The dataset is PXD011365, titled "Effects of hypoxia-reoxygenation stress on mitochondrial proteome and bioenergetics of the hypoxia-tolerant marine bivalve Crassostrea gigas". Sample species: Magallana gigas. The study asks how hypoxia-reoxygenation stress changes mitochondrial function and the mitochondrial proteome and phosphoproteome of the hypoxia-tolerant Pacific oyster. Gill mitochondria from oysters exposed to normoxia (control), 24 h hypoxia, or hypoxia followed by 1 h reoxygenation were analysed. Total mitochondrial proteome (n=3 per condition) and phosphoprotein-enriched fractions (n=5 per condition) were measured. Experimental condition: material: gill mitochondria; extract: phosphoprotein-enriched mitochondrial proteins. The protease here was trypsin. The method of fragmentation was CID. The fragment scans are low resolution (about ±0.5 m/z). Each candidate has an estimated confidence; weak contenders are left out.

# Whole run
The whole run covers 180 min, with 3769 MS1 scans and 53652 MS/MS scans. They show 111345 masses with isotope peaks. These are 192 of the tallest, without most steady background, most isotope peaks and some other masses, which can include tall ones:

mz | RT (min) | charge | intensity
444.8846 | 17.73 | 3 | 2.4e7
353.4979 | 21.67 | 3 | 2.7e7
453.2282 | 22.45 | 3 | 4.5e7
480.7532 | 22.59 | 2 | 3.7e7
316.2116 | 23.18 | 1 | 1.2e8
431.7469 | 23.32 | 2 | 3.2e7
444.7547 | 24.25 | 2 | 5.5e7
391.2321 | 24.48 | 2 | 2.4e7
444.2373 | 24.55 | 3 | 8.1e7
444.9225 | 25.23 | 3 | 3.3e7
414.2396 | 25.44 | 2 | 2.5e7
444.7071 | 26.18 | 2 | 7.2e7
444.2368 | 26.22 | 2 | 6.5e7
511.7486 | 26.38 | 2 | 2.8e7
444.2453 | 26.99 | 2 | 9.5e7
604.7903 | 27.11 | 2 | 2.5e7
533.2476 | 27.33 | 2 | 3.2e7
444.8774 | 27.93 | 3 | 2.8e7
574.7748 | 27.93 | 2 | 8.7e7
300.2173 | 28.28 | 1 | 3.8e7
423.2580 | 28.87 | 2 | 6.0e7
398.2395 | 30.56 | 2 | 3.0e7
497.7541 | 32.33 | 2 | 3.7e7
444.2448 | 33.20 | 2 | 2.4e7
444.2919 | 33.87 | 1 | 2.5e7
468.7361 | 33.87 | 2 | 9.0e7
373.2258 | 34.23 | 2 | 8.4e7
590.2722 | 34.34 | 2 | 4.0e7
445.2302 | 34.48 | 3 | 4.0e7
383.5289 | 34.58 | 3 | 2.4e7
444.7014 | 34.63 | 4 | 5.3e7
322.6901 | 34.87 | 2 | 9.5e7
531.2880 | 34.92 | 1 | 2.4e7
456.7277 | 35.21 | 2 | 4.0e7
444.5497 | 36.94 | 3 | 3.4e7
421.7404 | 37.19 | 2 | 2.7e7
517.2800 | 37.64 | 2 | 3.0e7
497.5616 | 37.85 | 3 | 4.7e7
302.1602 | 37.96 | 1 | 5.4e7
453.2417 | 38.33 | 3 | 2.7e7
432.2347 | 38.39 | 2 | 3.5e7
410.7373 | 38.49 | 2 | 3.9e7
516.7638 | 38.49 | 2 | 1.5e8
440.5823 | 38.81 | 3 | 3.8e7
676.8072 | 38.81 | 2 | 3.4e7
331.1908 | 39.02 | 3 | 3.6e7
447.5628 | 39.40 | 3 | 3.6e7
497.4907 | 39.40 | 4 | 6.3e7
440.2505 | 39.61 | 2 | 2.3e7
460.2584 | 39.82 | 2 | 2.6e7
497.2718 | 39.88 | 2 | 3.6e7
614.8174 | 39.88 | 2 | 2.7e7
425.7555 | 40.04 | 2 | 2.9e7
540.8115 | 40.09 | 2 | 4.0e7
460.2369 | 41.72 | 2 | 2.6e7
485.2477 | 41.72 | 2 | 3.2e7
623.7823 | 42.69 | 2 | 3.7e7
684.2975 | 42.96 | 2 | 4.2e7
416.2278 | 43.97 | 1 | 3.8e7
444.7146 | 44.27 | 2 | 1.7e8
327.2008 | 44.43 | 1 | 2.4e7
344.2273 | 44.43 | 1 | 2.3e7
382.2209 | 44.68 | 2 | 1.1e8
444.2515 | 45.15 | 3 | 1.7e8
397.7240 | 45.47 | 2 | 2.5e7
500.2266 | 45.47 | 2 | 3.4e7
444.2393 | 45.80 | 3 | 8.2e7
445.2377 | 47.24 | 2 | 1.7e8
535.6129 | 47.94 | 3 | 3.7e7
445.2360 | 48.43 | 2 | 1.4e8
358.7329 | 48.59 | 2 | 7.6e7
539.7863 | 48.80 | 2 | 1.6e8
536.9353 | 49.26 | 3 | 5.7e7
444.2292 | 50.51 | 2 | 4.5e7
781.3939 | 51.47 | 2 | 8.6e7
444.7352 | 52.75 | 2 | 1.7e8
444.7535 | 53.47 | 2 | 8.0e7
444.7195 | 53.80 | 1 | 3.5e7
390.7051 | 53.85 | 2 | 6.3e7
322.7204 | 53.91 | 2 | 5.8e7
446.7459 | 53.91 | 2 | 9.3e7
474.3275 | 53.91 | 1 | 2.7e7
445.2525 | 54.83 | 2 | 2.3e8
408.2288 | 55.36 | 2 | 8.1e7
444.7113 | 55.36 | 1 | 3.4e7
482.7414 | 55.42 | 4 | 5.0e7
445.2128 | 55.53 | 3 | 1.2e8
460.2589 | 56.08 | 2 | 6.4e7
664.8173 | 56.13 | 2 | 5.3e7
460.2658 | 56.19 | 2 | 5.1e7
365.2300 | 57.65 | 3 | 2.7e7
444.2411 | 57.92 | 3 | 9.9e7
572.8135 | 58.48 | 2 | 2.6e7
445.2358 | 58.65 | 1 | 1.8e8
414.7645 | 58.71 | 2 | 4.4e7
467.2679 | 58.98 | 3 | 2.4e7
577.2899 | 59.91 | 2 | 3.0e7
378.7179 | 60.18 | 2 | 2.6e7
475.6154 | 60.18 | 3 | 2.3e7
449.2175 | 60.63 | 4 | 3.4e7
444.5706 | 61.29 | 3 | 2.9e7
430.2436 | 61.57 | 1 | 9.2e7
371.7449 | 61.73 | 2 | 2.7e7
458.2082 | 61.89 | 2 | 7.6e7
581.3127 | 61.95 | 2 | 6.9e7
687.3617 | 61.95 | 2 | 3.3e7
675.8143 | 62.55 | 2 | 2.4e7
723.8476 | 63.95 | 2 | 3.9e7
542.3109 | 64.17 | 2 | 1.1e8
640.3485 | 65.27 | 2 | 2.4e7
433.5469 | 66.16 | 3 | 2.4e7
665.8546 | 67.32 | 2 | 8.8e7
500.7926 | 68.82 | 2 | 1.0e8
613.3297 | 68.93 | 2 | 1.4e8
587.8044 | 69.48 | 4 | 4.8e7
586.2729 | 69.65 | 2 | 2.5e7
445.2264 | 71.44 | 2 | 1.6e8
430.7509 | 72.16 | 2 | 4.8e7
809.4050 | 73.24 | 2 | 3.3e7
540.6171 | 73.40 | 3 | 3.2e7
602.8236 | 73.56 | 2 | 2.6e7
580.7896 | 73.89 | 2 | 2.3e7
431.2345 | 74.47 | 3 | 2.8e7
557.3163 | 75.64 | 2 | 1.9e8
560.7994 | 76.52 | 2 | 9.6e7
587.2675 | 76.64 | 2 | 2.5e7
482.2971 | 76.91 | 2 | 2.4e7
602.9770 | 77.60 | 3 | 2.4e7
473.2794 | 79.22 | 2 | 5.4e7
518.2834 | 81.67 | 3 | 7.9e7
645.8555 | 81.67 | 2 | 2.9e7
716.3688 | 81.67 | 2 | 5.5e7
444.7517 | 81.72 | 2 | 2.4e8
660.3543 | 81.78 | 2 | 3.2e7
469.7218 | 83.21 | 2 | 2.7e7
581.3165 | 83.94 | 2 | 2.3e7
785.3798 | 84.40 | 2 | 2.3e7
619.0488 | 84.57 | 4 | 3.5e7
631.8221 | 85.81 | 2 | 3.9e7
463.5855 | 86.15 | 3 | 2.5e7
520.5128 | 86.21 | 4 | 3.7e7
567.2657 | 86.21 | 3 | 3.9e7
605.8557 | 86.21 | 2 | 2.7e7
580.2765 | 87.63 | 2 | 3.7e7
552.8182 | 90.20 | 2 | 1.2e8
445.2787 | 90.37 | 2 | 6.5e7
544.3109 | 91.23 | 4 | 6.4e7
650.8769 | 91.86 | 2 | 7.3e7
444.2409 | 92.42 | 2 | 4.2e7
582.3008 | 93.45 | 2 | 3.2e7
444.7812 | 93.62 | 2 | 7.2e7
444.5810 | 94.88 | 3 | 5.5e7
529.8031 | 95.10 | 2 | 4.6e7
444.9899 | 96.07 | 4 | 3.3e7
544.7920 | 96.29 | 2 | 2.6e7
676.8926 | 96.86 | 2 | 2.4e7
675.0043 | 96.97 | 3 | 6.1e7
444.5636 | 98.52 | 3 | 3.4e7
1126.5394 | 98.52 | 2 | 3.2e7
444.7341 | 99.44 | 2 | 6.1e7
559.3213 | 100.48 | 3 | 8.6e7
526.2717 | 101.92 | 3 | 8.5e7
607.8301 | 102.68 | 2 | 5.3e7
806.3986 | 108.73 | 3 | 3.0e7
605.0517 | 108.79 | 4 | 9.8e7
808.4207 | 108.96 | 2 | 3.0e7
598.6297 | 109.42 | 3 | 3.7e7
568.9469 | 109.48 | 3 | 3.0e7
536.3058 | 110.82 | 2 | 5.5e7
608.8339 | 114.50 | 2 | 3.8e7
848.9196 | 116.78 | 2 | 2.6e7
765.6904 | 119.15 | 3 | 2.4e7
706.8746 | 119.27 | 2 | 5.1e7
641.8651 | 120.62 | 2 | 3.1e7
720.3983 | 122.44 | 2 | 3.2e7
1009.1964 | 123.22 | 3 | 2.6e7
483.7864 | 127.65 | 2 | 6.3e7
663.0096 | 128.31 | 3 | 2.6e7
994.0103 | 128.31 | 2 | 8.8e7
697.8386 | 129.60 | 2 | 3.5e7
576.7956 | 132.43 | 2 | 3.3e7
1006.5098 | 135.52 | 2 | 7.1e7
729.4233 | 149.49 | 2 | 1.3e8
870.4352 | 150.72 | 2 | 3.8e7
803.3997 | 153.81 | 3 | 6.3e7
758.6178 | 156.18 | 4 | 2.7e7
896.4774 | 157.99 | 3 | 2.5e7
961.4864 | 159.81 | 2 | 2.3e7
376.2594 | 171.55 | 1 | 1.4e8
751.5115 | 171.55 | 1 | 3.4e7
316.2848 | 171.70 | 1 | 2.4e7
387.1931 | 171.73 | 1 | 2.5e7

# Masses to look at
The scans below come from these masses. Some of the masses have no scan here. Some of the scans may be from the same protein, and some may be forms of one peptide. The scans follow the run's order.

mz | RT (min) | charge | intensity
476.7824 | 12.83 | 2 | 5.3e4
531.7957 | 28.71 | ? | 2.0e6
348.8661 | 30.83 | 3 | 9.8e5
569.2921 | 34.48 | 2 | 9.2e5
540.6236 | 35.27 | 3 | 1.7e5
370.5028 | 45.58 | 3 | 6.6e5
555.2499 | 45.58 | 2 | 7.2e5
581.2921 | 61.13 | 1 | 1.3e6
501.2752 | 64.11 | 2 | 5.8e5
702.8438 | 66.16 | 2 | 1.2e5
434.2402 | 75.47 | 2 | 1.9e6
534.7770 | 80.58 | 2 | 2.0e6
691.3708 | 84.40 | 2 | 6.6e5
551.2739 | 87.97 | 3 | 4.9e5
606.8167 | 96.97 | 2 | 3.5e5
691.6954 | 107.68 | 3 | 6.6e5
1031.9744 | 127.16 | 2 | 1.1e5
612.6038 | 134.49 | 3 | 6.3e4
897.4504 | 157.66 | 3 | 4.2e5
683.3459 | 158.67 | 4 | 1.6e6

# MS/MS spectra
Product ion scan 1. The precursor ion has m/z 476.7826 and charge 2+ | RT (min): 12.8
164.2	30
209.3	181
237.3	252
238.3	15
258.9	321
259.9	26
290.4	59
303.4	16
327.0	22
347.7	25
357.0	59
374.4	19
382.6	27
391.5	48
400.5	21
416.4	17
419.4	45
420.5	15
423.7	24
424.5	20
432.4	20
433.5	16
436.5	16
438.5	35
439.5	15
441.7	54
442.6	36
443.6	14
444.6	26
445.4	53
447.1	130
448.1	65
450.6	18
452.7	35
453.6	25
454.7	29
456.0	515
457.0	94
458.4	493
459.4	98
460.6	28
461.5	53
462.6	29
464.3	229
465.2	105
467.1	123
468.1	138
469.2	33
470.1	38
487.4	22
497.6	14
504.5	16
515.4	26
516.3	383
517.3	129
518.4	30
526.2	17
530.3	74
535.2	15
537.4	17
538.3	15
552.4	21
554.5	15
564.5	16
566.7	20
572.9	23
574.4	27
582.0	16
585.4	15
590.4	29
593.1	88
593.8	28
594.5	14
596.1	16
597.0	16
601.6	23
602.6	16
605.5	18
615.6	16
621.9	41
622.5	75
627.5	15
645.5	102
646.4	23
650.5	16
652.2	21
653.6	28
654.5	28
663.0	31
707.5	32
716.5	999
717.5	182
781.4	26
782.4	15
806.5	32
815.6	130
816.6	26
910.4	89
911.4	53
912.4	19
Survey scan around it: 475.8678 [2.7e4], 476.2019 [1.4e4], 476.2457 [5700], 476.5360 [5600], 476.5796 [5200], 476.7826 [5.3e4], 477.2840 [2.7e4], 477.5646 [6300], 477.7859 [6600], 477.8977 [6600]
Marked peaks:
* 209.3 = a2
* 237.3 = b2
* 468.1 = precursor-H2O++
* 574.4 = y6
* 645.5 = y7
* 646.4 = y7 iso1
* 707.5 = b8
* 716.5 = y8
* 717.5 = y8 iso1
* 806.5 = b9
* 815.6 = y9
* 816.6 = y9 iso1
Likeliest peptide: HVAATVAGVK, probability 0.99
Source protein: Calcium-binding atopy-related autoantigen 1 (CGI_10026057, K1PZM6, Magallana gigas)

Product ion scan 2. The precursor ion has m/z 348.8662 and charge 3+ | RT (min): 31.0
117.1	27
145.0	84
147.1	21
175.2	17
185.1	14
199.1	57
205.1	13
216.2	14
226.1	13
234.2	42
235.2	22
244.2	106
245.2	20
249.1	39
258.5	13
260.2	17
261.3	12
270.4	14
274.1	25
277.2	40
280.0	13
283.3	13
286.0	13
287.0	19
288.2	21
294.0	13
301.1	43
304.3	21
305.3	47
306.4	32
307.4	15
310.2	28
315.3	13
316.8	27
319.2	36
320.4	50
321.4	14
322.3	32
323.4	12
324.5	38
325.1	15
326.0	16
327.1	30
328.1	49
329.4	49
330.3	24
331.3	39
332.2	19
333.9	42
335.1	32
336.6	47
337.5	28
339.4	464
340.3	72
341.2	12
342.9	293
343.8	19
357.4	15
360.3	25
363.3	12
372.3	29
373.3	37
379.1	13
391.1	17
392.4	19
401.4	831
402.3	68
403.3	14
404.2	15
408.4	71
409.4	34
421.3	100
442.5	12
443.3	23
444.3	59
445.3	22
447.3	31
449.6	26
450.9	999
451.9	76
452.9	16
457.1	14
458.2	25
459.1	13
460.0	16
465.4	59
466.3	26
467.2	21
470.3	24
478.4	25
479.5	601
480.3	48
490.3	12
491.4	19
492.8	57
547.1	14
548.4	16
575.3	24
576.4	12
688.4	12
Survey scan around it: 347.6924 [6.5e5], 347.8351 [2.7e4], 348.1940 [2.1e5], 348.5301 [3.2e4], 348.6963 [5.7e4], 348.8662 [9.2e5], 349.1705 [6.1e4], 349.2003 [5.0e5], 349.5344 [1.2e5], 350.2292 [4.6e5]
Marked peaks: none made
Likeliest peptide: none found

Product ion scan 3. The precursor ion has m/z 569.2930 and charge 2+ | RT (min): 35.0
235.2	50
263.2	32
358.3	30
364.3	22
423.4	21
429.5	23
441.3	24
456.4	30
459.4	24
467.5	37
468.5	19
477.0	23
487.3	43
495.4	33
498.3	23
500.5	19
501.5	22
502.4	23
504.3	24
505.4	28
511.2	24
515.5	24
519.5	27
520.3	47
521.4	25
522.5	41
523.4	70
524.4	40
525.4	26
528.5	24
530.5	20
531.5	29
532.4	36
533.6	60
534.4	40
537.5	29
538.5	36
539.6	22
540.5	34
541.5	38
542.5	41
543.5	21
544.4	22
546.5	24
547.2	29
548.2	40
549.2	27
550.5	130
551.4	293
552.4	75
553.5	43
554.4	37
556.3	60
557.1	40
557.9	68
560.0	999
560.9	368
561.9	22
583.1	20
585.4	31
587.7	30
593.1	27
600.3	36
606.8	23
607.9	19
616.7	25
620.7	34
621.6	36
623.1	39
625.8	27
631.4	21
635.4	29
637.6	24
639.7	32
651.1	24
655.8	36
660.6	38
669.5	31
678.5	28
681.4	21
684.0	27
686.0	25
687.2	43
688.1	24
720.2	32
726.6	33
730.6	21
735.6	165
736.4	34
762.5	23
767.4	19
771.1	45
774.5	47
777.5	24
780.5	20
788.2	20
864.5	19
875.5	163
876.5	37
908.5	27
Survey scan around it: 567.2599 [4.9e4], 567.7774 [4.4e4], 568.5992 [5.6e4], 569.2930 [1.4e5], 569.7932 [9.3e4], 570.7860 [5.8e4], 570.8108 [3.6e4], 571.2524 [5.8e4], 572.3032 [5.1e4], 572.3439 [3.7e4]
Marked peaks:
* 235.2 = a2
* 263.2 = b2
* 358.3 = y3
* 364.3 = b3
* 487.3 = y4
* 560.0 = precursor-H2O++
* 600.3 = y5
* 774.5 = y7
* 780.5 = b7
* 875.5 = y8
Likeliest peptide: VYTSSIENPK, probability 0.99
Source protein: Heat shock 70 kDa protein 12A (CGI_10022220, K1QH96, Magallana gigas)

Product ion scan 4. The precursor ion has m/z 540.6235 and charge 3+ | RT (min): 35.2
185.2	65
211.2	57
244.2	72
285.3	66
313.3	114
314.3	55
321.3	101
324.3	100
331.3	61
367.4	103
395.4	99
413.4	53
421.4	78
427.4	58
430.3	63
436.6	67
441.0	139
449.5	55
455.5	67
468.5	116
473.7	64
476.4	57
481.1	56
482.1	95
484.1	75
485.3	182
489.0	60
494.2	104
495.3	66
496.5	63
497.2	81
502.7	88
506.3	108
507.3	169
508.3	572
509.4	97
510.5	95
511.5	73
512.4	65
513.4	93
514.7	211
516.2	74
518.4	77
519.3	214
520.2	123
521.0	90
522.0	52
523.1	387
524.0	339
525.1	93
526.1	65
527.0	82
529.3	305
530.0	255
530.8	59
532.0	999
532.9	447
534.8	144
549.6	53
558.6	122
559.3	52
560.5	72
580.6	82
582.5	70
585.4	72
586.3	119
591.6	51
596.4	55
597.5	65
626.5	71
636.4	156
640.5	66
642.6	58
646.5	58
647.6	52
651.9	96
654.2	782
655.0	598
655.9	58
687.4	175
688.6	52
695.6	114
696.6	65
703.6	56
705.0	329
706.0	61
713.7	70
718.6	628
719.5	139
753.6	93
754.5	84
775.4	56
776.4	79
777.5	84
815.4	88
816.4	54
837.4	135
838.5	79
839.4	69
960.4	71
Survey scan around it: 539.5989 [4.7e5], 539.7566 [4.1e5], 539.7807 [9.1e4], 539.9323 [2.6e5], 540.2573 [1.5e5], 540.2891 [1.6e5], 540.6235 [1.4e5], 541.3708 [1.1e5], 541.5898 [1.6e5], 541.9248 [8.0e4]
Marked peaks: none made
Likeliest peptide: no reliable match

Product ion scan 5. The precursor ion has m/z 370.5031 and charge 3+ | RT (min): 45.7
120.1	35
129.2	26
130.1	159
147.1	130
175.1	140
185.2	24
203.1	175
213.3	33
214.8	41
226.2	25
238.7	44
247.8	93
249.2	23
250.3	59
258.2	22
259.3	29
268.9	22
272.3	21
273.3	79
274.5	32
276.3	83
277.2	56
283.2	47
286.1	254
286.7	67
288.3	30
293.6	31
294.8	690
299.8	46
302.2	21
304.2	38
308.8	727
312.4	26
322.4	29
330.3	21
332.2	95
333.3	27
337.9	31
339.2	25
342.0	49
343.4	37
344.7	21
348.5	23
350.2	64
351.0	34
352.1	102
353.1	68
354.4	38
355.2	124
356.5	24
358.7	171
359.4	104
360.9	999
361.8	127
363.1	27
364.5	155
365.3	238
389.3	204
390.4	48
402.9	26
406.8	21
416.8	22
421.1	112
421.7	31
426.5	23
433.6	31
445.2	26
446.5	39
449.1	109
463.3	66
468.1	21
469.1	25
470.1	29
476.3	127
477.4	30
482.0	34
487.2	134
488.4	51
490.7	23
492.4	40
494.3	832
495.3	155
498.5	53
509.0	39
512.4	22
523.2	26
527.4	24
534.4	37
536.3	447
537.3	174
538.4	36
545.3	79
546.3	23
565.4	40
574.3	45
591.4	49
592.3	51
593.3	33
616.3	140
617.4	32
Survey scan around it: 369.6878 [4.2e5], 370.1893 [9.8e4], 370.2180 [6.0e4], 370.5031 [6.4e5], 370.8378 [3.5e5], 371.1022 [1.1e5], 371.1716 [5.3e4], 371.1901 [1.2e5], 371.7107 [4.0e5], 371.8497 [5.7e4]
Marked peaks:
* 130.1 = y1-NH3
* 147.1 = y1
* 247.8 = y4++
* 308.8 = b5++
* 359.4 = b3
* 365.3 = y3
* 494.3 = y4
* 495.3 = y4 iso1
* 545.3 = b4
* 546.3 = b4 iso1
* 565.4 = y5
* 616.3 = b5
* 617.4 = b5 iso1
Likeliest peptide: DKDWAESMK, probability 0.85; alternatively another sequence or form, probability 0.15
Source protein: Cytosol aminopeptidase (A0A8W8IZ94, Magallana gigas)

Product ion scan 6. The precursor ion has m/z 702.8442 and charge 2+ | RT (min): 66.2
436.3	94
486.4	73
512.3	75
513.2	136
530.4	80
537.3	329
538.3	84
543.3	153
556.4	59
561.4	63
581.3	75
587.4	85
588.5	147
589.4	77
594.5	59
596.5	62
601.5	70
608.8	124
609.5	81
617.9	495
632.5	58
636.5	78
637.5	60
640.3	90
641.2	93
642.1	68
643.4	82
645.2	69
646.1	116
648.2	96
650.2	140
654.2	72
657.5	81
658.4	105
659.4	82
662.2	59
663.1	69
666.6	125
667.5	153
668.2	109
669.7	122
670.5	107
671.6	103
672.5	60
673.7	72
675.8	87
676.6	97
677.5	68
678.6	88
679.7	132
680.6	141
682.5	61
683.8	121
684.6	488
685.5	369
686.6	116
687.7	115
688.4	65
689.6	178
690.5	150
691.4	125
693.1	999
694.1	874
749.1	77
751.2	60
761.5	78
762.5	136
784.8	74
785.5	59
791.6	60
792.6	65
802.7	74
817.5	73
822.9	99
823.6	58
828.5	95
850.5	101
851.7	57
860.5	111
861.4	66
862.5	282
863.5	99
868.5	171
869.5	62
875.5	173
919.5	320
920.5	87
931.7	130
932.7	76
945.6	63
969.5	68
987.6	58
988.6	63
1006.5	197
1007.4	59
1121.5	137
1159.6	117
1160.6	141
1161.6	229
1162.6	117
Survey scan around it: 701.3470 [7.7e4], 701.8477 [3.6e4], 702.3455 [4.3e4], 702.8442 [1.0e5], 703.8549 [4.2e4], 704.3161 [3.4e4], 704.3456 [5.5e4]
Marked peaks:
* 436.3 = y3
* 486.4 = b5
* 537.3 = y4
* 538.3 = y4 iso1
* 543.3 = b6
* 617.9 = y11++
* 640.3 = b7
* 667.5 = y12++
* 850.5 = b9-H2O
* 851.7 = b9-H2O iso1
* 862.5 = y7
* 863.5 = y7 iso1
* 868.5 = b9
* 869.5 = b9 iso1
* 919.5 = y8
* 920.5 = y8 iso1
* 969.5 = b10
* 988.6 = y9-H2O
* 1006.5 = y9
* 1007.4 = y9 iso1
* 1121.5 = y10
Likeliest peptide: AVLDSGPDITSC(cam)R(me), probability 0.90
Source protein: Fibronectin type-III domain-containing protein (CGI_10002505, K1PTQ6, Magallana gigas)

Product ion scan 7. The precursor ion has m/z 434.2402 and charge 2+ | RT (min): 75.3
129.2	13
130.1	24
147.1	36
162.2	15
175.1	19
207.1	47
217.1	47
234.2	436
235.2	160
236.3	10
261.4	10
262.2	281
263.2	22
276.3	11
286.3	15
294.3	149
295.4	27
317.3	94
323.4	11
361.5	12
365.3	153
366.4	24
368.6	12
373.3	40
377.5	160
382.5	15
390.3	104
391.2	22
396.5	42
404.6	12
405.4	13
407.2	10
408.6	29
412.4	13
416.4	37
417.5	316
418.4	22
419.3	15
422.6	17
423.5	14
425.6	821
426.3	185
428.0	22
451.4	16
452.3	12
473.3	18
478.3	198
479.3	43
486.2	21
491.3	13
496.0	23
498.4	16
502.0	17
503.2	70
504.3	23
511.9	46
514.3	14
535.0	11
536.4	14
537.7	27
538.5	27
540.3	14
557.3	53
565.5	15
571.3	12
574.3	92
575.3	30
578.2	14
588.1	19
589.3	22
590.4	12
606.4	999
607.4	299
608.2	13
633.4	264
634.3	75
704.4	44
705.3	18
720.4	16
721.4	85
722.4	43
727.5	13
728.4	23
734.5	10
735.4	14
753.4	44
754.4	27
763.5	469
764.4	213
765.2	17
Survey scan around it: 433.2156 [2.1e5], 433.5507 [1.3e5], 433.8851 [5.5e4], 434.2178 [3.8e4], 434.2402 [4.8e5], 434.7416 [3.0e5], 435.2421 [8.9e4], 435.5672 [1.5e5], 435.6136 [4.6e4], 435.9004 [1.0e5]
Marked peaks:
* 130.1 = y1-NH3
* 147.1 = y1
* 234.2 = a2
* 262.2 = b2
* 294.3 = y2
* 365.3 = y3
* 366.4 = y3 iso1
* 373.3 = b3-NH3
* 377.5 = y6++
* 390.3 = b3
* 391.2 = b3 iso1
* 425.6 = precursor-H2O++
* 478.3 = y4
* 479.3 = y4 iso1
* 486.2 = b4-NH3
* 503.2 = b4
* 504.3 = b4 iso1
* 557.3 = b5-NH3
* 574.3 = b5
* 575.3 = b5 iso1
* 589.3 = y5-NH3
* 606.4 = y5
* 607.4 = y5 iso1
* 704.4 = b6-NH3
* 705.3 = b6-NH3 iso1
* 721.4 = b6
* 722.4 = b6 iso1
* 753.4 = y6
* 754.4 = y6 iso1
Likeliest peptide: NFQIAFK, probability 0.99
Source protein: Calcium-binding atopy-related autoantigen 1 (CGI_10026057, K1PZM6, Magallana gigas)

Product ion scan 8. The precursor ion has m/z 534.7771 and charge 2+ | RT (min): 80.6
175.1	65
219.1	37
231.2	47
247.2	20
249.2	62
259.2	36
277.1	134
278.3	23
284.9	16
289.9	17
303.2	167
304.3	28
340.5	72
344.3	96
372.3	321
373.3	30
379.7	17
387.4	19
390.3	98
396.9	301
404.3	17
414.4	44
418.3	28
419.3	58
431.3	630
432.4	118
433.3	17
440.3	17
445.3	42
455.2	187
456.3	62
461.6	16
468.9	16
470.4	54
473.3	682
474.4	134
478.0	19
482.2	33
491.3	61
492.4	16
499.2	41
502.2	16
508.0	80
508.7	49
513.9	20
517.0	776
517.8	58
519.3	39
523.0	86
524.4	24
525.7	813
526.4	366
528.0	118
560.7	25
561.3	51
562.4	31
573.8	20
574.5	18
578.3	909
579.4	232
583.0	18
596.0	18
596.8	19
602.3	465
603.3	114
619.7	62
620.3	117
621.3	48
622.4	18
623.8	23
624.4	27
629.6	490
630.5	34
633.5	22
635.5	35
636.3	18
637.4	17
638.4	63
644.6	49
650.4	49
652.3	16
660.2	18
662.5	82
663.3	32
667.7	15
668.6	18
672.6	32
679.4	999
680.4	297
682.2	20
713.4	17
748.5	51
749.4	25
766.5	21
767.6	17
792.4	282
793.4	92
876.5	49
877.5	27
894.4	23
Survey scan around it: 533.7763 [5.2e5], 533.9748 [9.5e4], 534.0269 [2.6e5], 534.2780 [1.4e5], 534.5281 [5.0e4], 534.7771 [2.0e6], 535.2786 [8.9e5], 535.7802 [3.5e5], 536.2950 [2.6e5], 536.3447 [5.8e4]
Marked peaks:
* 175.1 = y1
* 249.2 = a2
* 259.2 = b2-H2O
* 277.1 = b2
* 303.2 = y2
* 372.3 = b3-H2O
* 373.3 = b3-H2O iso1
* 390.3 = b3
* 396.9 = y6++
* 431.3 = y3
* 432.4 = y3 iso1
* 473.3 = b4-H2O
* 474.4 = b4-H2O iso1
* 491.3 = b4
* 492.4 = b4 iso1
* 525.7 = precursor-H2O++
* 561.3 = y4-NH3
* 578.3 = y4
* 579.4 = y4 iso1
* 620.3 = b5-H2O
* 621.3 = b5-H2O iso1
* 638.4 = b5
* 679.4 = y5
* 680.4 = y5 iso1
* 748.5 = b6-H2O
* 766.5 = b6
* 792.4 = y6
* 793.4 = y6 iso1
* 876.5 = b7-H2O
* 894.4 = b7
Likeliest peptide: EFLTFQQR, probability 0.99
Source protein: Calcium-binding atopy-related autoantigen 1 (CGI_10026057, K1PZM6, Magallana gigas)

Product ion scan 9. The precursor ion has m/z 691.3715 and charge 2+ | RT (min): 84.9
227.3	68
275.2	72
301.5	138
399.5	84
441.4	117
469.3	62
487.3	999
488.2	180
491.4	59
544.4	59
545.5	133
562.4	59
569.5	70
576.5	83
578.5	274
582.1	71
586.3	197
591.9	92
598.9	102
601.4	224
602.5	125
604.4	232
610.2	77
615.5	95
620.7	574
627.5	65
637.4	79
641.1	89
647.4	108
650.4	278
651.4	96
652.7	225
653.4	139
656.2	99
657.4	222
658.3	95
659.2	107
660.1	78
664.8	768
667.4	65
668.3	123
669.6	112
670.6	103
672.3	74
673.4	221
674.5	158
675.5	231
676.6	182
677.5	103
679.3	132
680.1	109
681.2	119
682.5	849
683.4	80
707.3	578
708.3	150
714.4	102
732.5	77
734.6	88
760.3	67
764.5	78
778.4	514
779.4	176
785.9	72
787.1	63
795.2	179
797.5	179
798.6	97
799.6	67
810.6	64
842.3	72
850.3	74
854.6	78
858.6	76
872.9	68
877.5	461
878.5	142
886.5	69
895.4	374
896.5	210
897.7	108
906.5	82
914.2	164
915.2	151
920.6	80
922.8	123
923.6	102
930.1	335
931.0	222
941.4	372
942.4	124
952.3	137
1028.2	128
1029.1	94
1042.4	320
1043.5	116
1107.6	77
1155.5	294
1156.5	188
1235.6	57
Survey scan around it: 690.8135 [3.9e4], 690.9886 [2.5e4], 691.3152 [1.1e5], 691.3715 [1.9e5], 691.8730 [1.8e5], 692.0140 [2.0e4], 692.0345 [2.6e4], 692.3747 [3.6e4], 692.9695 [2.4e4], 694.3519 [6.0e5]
Marked peaks:
* 227.3 = b2
* 275.2 = y2
* 441.4 = b4
* 469.3 = y4-H2O
* 487.3 = y4
* 488.2 = y4 iso1
* 576.5 = a5
* 578.5 = y10++
* 586.3 = b5-H2O
* 604.4 = b5
* 650.4 = y5
* 651.4 = y5 iso1
* 657.4 = b6-H2O
* 658.3 = b6-H2O iso1
* 675.5 = b6
* 682.5 = precursor-H2O++
* 707.3 = y6
* 708.3 = y6 iso1
* 714.4 = b7-H2O
* 732.5 = b7
* 760.3 = y7-H2O
* 778.4 = y7
* 779.4 = y7 iso1
* 877.5 = b8-H2O
* 878.5 = b8-H2O iso1
* 895.4 = b8
* 896.5 = b8 iso1
* 941.4 = y8
* 942.4 = y8 iso1
* 1042.4 = y9
* 1043.5 = y9 iso1
* 1107.6 = b10
* 1155.5 = y10
* 1156.5 = y10 iso1
* 1235.6 = b11
Likeliest peptide: ILLTYAGYPDQK, probability 0.99
Source protein: Calcium-binding atopy-related autoantigen 1 (CGI_10026057, K1PZM6, Magallana gigas)

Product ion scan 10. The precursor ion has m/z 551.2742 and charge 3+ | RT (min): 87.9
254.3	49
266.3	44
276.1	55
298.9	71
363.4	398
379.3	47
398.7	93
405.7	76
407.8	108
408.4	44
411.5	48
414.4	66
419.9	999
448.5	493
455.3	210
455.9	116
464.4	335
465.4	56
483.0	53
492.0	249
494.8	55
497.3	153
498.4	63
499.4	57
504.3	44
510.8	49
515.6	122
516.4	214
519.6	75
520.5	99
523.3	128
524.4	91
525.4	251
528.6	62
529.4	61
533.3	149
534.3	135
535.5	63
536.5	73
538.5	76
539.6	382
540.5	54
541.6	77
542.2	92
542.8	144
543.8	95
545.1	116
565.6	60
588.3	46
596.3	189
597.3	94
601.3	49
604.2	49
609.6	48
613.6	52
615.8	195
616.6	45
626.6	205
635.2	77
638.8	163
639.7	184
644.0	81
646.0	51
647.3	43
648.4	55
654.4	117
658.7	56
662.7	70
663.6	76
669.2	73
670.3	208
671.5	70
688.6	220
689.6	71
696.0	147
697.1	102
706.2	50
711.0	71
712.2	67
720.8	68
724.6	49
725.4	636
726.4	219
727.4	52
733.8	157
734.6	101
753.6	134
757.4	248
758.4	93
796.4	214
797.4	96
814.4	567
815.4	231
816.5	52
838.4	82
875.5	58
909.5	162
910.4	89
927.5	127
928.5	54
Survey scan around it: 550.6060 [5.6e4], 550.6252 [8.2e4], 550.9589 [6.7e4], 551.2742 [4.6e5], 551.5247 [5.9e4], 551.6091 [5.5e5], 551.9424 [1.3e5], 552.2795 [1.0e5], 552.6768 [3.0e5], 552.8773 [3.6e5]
Marked peaks:
* 254.3 = b2
* 363.4 = b6++
* 407.8 = y7++
* 419.9 = b7++
* 448.5 = b8++
* 464.4 = y8++
* 492.0 = b9++
* 497.3 = b4
* 498.4 = b4 iso1
* 523.3 = y4
* 596.3 = b5
* 597.3 = b5 iso1
* 670.3 = y5
* 671.5 = y5 iso1
* 696.0 = b12++
* 725.4 = b6
* 726.4 = b6 iso1
* 753.6 = b13++
* 757.4 = y6
* 758.4 = y6 iso1
* 814.4 = y7
* 815.4 = y7 iso1
* 838.4 = b7
* 927.5 = y8
* 928.5 = y8 iso1
Likeliest peptide: RPDQVEIGSFNFDK, probability 0.99
Source protein: Fibronectin type-III domain-containing protein (CGI_10002505, K1PTQ6, Magallana gigas)

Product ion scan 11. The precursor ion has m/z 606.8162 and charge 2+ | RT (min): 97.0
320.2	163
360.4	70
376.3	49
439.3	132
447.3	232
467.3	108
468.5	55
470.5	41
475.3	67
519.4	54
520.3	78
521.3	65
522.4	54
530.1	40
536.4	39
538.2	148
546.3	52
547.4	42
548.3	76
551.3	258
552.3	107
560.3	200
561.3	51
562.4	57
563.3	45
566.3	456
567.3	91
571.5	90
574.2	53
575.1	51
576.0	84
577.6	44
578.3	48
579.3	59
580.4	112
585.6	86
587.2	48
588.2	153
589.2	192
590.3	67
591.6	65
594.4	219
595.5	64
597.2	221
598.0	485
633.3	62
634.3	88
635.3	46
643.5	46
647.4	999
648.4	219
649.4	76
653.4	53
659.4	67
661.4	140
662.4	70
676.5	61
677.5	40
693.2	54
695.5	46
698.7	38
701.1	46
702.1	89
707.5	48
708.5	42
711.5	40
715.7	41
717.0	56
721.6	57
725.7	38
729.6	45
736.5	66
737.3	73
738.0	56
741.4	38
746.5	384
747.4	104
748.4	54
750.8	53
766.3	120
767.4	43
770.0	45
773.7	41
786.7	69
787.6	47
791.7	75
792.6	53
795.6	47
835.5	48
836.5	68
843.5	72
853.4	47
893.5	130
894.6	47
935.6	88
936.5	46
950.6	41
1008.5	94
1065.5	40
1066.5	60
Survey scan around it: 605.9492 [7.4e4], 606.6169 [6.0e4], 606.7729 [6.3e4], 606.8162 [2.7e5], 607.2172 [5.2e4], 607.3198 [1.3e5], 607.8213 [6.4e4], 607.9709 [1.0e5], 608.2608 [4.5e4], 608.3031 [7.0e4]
Marked peaks:
* 320.2 = b3
* 360.4 = y3
* 439.3 = a4
* 447.3 = y4
* 467.3 = b4
* 548.3 = b5-H2O
* 560.3 = y5
* 561.3 = y5 iso1
* 566.3 = b5
* 567.3 = b5 iso1
* 598.0 = precursor-H2O++
* 647.4 = y6
* 648.4 = y6 iso1
* 653.4 = b6
* 746.5 = y7
* 747.4 = y7 iso1
* 766.3 = b7
* 767.4 = b7 iso1
* 853.4 = b8
* 893.5 = y8
* 894.6 = y8 iso1
* 1008.5 = y9
* 1065.5 = y10
* 1066.5 = b10
Likeliest peptide: FGDFVSLSNVK, probability 0.99
Source protein: MACPF domain-containing protein (A0A8W8IH43, Magallana gigas)

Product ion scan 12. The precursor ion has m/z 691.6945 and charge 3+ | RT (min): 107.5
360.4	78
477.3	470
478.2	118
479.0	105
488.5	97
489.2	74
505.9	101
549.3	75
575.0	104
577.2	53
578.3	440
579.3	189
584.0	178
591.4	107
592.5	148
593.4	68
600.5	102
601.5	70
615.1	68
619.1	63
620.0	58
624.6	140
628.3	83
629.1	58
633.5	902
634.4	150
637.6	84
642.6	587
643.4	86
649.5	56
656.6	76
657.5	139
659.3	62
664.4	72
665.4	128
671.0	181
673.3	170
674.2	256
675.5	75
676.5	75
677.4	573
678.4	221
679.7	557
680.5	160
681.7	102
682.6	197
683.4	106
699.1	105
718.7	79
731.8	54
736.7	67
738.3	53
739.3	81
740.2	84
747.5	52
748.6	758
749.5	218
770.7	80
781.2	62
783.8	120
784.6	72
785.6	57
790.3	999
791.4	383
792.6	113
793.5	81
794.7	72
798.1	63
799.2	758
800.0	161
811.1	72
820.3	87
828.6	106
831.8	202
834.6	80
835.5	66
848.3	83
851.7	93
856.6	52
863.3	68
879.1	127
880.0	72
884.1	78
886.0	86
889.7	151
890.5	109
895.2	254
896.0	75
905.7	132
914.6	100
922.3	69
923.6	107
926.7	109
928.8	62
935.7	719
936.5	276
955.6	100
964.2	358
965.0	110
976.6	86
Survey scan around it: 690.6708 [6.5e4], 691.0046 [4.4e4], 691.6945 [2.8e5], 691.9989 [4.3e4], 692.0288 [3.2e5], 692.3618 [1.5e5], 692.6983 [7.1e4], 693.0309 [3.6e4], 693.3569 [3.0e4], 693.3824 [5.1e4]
Marked peaks:
* 477.3 = y4
* 478.2 = y4 iso1
* 505.9 = b9++
* 549.3 = b10++
* 578.3 = y5
* 579.3 = y5 iso1
* 633.5 = b12-H2O++
* 642.6 = b12++
* 677.4 = y6
* 678.4 = y6 iso1
* 699.1 = b13++
* 748.6 = b14++
* 790.3 = y7
* 791.4 = y7 iso1
* 799.2 = b15++
* 879.1 = b16++
* 889.7 = y8
* 935.7 = b17++
* 964.2 = b18++
* 976.6 = y9
Likeliest peptide: TLHAVDPEFSSVLVTC(cam)IGK, probability 0.99
Source protein: Cytosol aminopeptidase (A0A8W8IZ94, Magallana gigas)

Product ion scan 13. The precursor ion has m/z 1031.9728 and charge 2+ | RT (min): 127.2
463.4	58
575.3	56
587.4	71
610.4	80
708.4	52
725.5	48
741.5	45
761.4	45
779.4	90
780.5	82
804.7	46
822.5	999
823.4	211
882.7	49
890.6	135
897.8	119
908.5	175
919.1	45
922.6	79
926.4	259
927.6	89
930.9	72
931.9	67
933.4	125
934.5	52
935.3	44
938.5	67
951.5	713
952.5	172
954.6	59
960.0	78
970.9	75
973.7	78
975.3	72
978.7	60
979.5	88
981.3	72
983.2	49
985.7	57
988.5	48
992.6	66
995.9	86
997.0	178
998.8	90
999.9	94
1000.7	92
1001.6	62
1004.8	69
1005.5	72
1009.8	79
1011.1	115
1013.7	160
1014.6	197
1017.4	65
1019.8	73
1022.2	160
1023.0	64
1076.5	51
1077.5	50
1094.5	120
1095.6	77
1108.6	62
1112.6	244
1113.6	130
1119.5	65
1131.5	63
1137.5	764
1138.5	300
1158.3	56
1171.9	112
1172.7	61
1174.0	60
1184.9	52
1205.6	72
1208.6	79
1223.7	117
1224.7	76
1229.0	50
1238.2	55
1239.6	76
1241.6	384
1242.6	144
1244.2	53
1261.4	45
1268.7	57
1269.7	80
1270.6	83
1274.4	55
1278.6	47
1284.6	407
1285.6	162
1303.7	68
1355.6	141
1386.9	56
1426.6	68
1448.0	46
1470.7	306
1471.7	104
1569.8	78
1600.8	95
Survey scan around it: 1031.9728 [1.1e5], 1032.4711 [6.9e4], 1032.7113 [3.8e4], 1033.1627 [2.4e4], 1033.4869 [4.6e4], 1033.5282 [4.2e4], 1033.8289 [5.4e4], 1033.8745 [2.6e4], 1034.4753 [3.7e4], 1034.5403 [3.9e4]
Marked peaks:
* 463.4 = y4
* 575.3 = b5-H2O
* 610.4 = y5
* 725.5 = y6
* 761.4 = b7-H2O
* 779.4 = b7
* 822.5 = y7
* 823.4 = y7 iso1
* 908.5 = b8-H2O
* 926.4 = b8
* 927.6 = b8 iso1
* 933.4 = y8-H2O
* 951.5 = y8
* 952.5 = y8 iso1
* 1023.0 = precursor-H2O++
* 1094.5 = b9-H2O
* 1112.6 = b9
* 1113.6 = b9 iso1
* 1119.5 = y9-H2O
* 1137.5 = y9
* 1138.5 = y9 iso1
* 1241.6 = b10
* 1242.6 = b10 iso1
* 1284.6 = y10
* 1285.6 = y10 iso1
* 1355.6 = y11
* 1470.7 = y12
* 1471.7 = y12 iso1
* 1569.8 = y13
* 1600.8 = b13
Likeliest peptide: TTQYVDAFWEPDFTNTK, probability 0.99
Source protein: F-BAR domain-containing protein (A0A8W8MU40, Magallana gigas)

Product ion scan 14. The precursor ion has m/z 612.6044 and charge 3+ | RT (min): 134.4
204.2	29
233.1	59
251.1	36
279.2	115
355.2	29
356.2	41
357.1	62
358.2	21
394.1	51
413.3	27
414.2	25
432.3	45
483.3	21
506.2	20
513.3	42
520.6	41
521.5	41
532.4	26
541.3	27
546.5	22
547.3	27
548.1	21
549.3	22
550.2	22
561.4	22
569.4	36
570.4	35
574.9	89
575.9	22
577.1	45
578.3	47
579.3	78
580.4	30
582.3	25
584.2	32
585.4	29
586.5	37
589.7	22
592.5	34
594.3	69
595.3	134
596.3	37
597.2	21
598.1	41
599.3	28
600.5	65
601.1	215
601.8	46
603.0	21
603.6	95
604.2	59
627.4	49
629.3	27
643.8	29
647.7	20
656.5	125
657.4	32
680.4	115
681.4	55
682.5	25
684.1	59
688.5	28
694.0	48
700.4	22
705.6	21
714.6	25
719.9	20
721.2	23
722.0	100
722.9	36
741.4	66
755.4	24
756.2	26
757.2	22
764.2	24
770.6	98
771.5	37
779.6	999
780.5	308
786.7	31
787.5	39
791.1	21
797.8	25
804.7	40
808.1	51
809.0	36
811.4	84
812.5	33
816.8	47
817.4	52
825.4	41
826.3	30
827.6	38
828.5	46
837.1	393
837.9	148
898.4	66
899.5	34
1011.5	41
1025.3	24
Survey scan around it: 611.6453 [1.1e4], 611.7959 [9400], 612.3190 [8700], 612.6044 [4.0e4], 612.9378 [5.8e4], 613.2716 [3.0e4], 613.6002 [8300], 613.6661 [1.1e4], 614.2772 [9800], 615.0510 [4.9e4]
Marked peaks:
* 204.2 = y2
* 251.1 = a2
* 279.2 = b2
* 394.1 = b3
* 432.3 = y4
* 574.9 = y10++
* 579.3 = y5
* 580.4 = y5 iso1
* 656.5 = y11++
* 680.4 = y6
* 681.4 = y6 iso1
* 722.0 = y12++
* 770.6 = y13-H2O++
* 779.6 = y13++
* 811.4 = y7
* 812.5 = y7 iso1
* 825.4 = b6
* 837.1 = y14++
* 898.4 = y8
* 899.5 = y8 iso1
* 1011.5 = y9
* 1025.3 = b8
Likeliest peptide: YDDMYHLSMTFIDGK, probability 0.99
Source protein: Signal peptidase complex subunit 2 (A0A8W8ITS6, Magallana gigas)

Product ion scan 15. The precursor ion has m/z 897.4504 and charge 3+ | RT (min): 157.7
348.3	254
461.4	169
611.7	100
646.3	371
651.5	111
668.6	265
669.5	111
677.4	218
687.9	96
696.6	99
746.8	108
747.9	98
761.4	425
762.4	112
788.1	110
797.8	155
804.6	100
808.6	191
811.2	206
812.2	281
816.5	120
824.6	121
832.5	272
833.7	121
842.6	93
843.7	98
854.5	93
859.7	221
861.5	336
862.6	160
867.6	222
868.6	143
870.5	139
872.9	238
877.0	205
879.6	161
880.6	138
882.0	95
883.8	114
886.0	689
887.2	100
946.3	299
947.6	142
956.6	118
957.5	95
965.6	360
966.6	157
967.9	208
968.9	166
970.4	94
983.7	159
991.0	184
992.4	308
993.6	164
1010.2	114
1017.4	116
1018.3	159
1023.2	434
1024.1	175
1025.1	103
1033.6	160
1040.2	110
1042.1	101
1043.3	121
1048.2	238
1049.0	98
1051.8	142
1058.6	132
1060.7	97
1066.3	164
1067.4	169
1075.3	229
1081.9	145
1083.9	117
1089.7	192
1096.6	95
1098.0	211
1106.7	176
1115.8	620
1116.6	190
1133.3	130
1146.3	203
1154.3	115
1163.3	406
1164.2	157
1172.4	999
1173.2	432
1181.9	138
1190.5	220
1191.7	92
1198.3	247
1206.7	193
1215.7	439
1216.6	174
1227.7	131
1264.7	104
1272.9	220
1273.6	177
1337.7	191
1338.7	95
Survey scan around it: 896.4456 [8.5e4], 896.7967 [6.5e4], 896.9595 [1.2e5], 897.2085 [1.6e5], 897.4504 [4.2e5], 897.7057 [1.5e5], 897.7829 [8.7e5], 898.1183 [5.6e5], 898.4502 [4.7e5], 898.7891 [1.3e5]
Marked peaks:
* 348.3 = y3
* 461.4 = y4
* 646.3 = y6
* 677.4 = b12++
* 761.4 = y7
* 808.6 = b14++
* 832.5 = y8
* 872.9 = b15++
* 946.3 = y9
* 965.6 = b17++
* 992.4 = b9
* 993.6 = b9 iso1
* 1023.2 = b18++
* 1051.8 = b19++
* 1075.3 = y10
* 1115.8 = b20++
* 1172.4 = b21++
* 1190.5 = y11
* 1191.7 = y11 iso1
* 1215.7 = b22++
* 1337.7 = y12
* 1338.7 = y12 iso1
Likeliest peptide: LSDHVVELVFTLFDENADGQLSNK, probability 0.99
Source protein: Calcium-binding atopy-related autoantigen 1 (CGI_10026057, K1PZM6, Magallana gigas)

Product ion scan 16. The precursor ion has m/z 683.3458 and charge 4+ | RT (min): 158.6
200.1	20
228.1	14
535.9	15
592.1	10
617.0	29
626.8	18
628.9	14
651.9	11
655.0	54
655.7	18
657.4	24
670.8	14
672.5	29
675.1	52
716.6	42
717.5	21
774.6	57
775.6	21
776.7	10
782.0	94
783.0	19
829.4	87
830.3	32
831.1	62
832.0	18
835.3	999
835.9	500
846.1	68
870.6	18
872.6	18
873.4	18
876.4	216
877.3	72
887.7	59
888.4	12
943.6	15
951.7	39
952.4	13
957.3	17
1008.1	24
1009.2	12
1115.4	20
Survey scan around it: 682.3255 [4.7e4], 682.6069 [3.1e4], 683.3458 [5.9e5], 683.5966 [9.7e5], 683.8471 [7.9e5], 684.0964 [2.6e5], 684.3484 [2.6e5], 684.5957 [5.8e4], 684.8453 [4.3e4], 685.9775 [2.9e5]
Marked peaks: none made
Likeliest peptide: no peptide assigned

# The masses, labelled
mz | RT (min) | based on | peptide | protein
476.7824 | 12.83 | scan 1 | HVAATVAGVK | Calcium-binding atopy-related autoantigen 1 (K1PZM6)
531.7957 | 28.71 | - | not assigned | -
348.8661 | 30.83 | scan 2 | not assigned | -
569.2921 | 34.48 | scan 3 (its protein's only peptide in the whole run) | VYTSSIENPK | Heat shock 70 kDa protein 12A (K1QH96) (rests on one peptide)
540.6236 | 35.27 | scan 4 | not assigned | -
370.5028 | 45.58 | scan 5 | DKDWAESMK | Cytosol aminopeptidase (A0A8W8IZ94)
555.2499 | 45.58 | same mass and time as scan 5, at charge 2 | DKDWAESMK | Cytosol aminopeptidase (A0A8W8IZ94)
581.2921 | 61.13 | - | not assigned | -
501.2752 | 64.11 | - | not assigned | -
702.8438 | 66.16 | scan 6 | AVLDSGPDITSC(cam)R(me) | Fibronectin type-III domain-containing protein (K1PTQ6)
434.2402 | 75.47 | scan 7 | NFQIAFK | Calcium-binding atopy-related autoantigen 1 (K1PZM6)
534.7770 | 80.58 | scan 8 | EFLTFQQR | Calcium-binding atopy-related autoantigen 1 (K1PZM6)
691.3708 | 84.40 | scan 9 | ILLTYAGYPDQK | Calcium-binding atopy-related autoantigen 1 (K1PZM6)
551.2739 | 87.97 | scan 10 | RPDQVEIGSFNFDK | Fibronectin type-III domain-containing protein (K1PTQ6)
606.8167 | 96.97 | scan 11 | FGDFVSLSNVK | MACPF domain-containing protein (A0A8W8IH43)
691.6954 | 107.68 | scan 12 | TLHAVDPEFSSVLVTC(cam)IGK | Cytosol aminopeptidase (A0A8W8IZ94)
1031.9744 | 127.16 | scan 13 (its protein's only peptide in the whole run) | TTQYVDAFWEPDFTNTK | F-BAR domain-containing protein (A0A8W8MU40) (rests on one peptide)
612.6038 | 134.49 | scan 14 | YDDMYHLSMTFIDGK | Signal peptidase complex subunit 2 (A0A8W8ITS6)
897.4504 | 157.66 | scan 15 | LSDHVVELVFTLFDENADGQLSNK | Calcium-binding atopy-related autoantigen 1 (K1PZM6)
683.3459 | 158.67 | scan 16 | not assigned | -

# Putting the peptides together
- Scans 1, 7, 8, 9 and 15: 5 peptides of Calcium-binding atopy-related autoantigen 1 (CGI_10026057, K1PZM6, Magallana gigas). These scans cover residues 325-331, 389-396, 427-438 and 496-529 of its 571 residues.
- Scans 5 and 12: 2 peptides of Cytosol aminopeptidase (A0A8W8IZ94, Magallana gigas). These scans cover residues 91-109 and 247-255 of its 529 residues.
- Scans 6 and 10: 2 peptides of Fibronectin type-III domain-containing protein (CGI_10002505, K1PTQ6, Magallana gigas). These scans cover residues 6-18 and 94-107 of its 294 residues.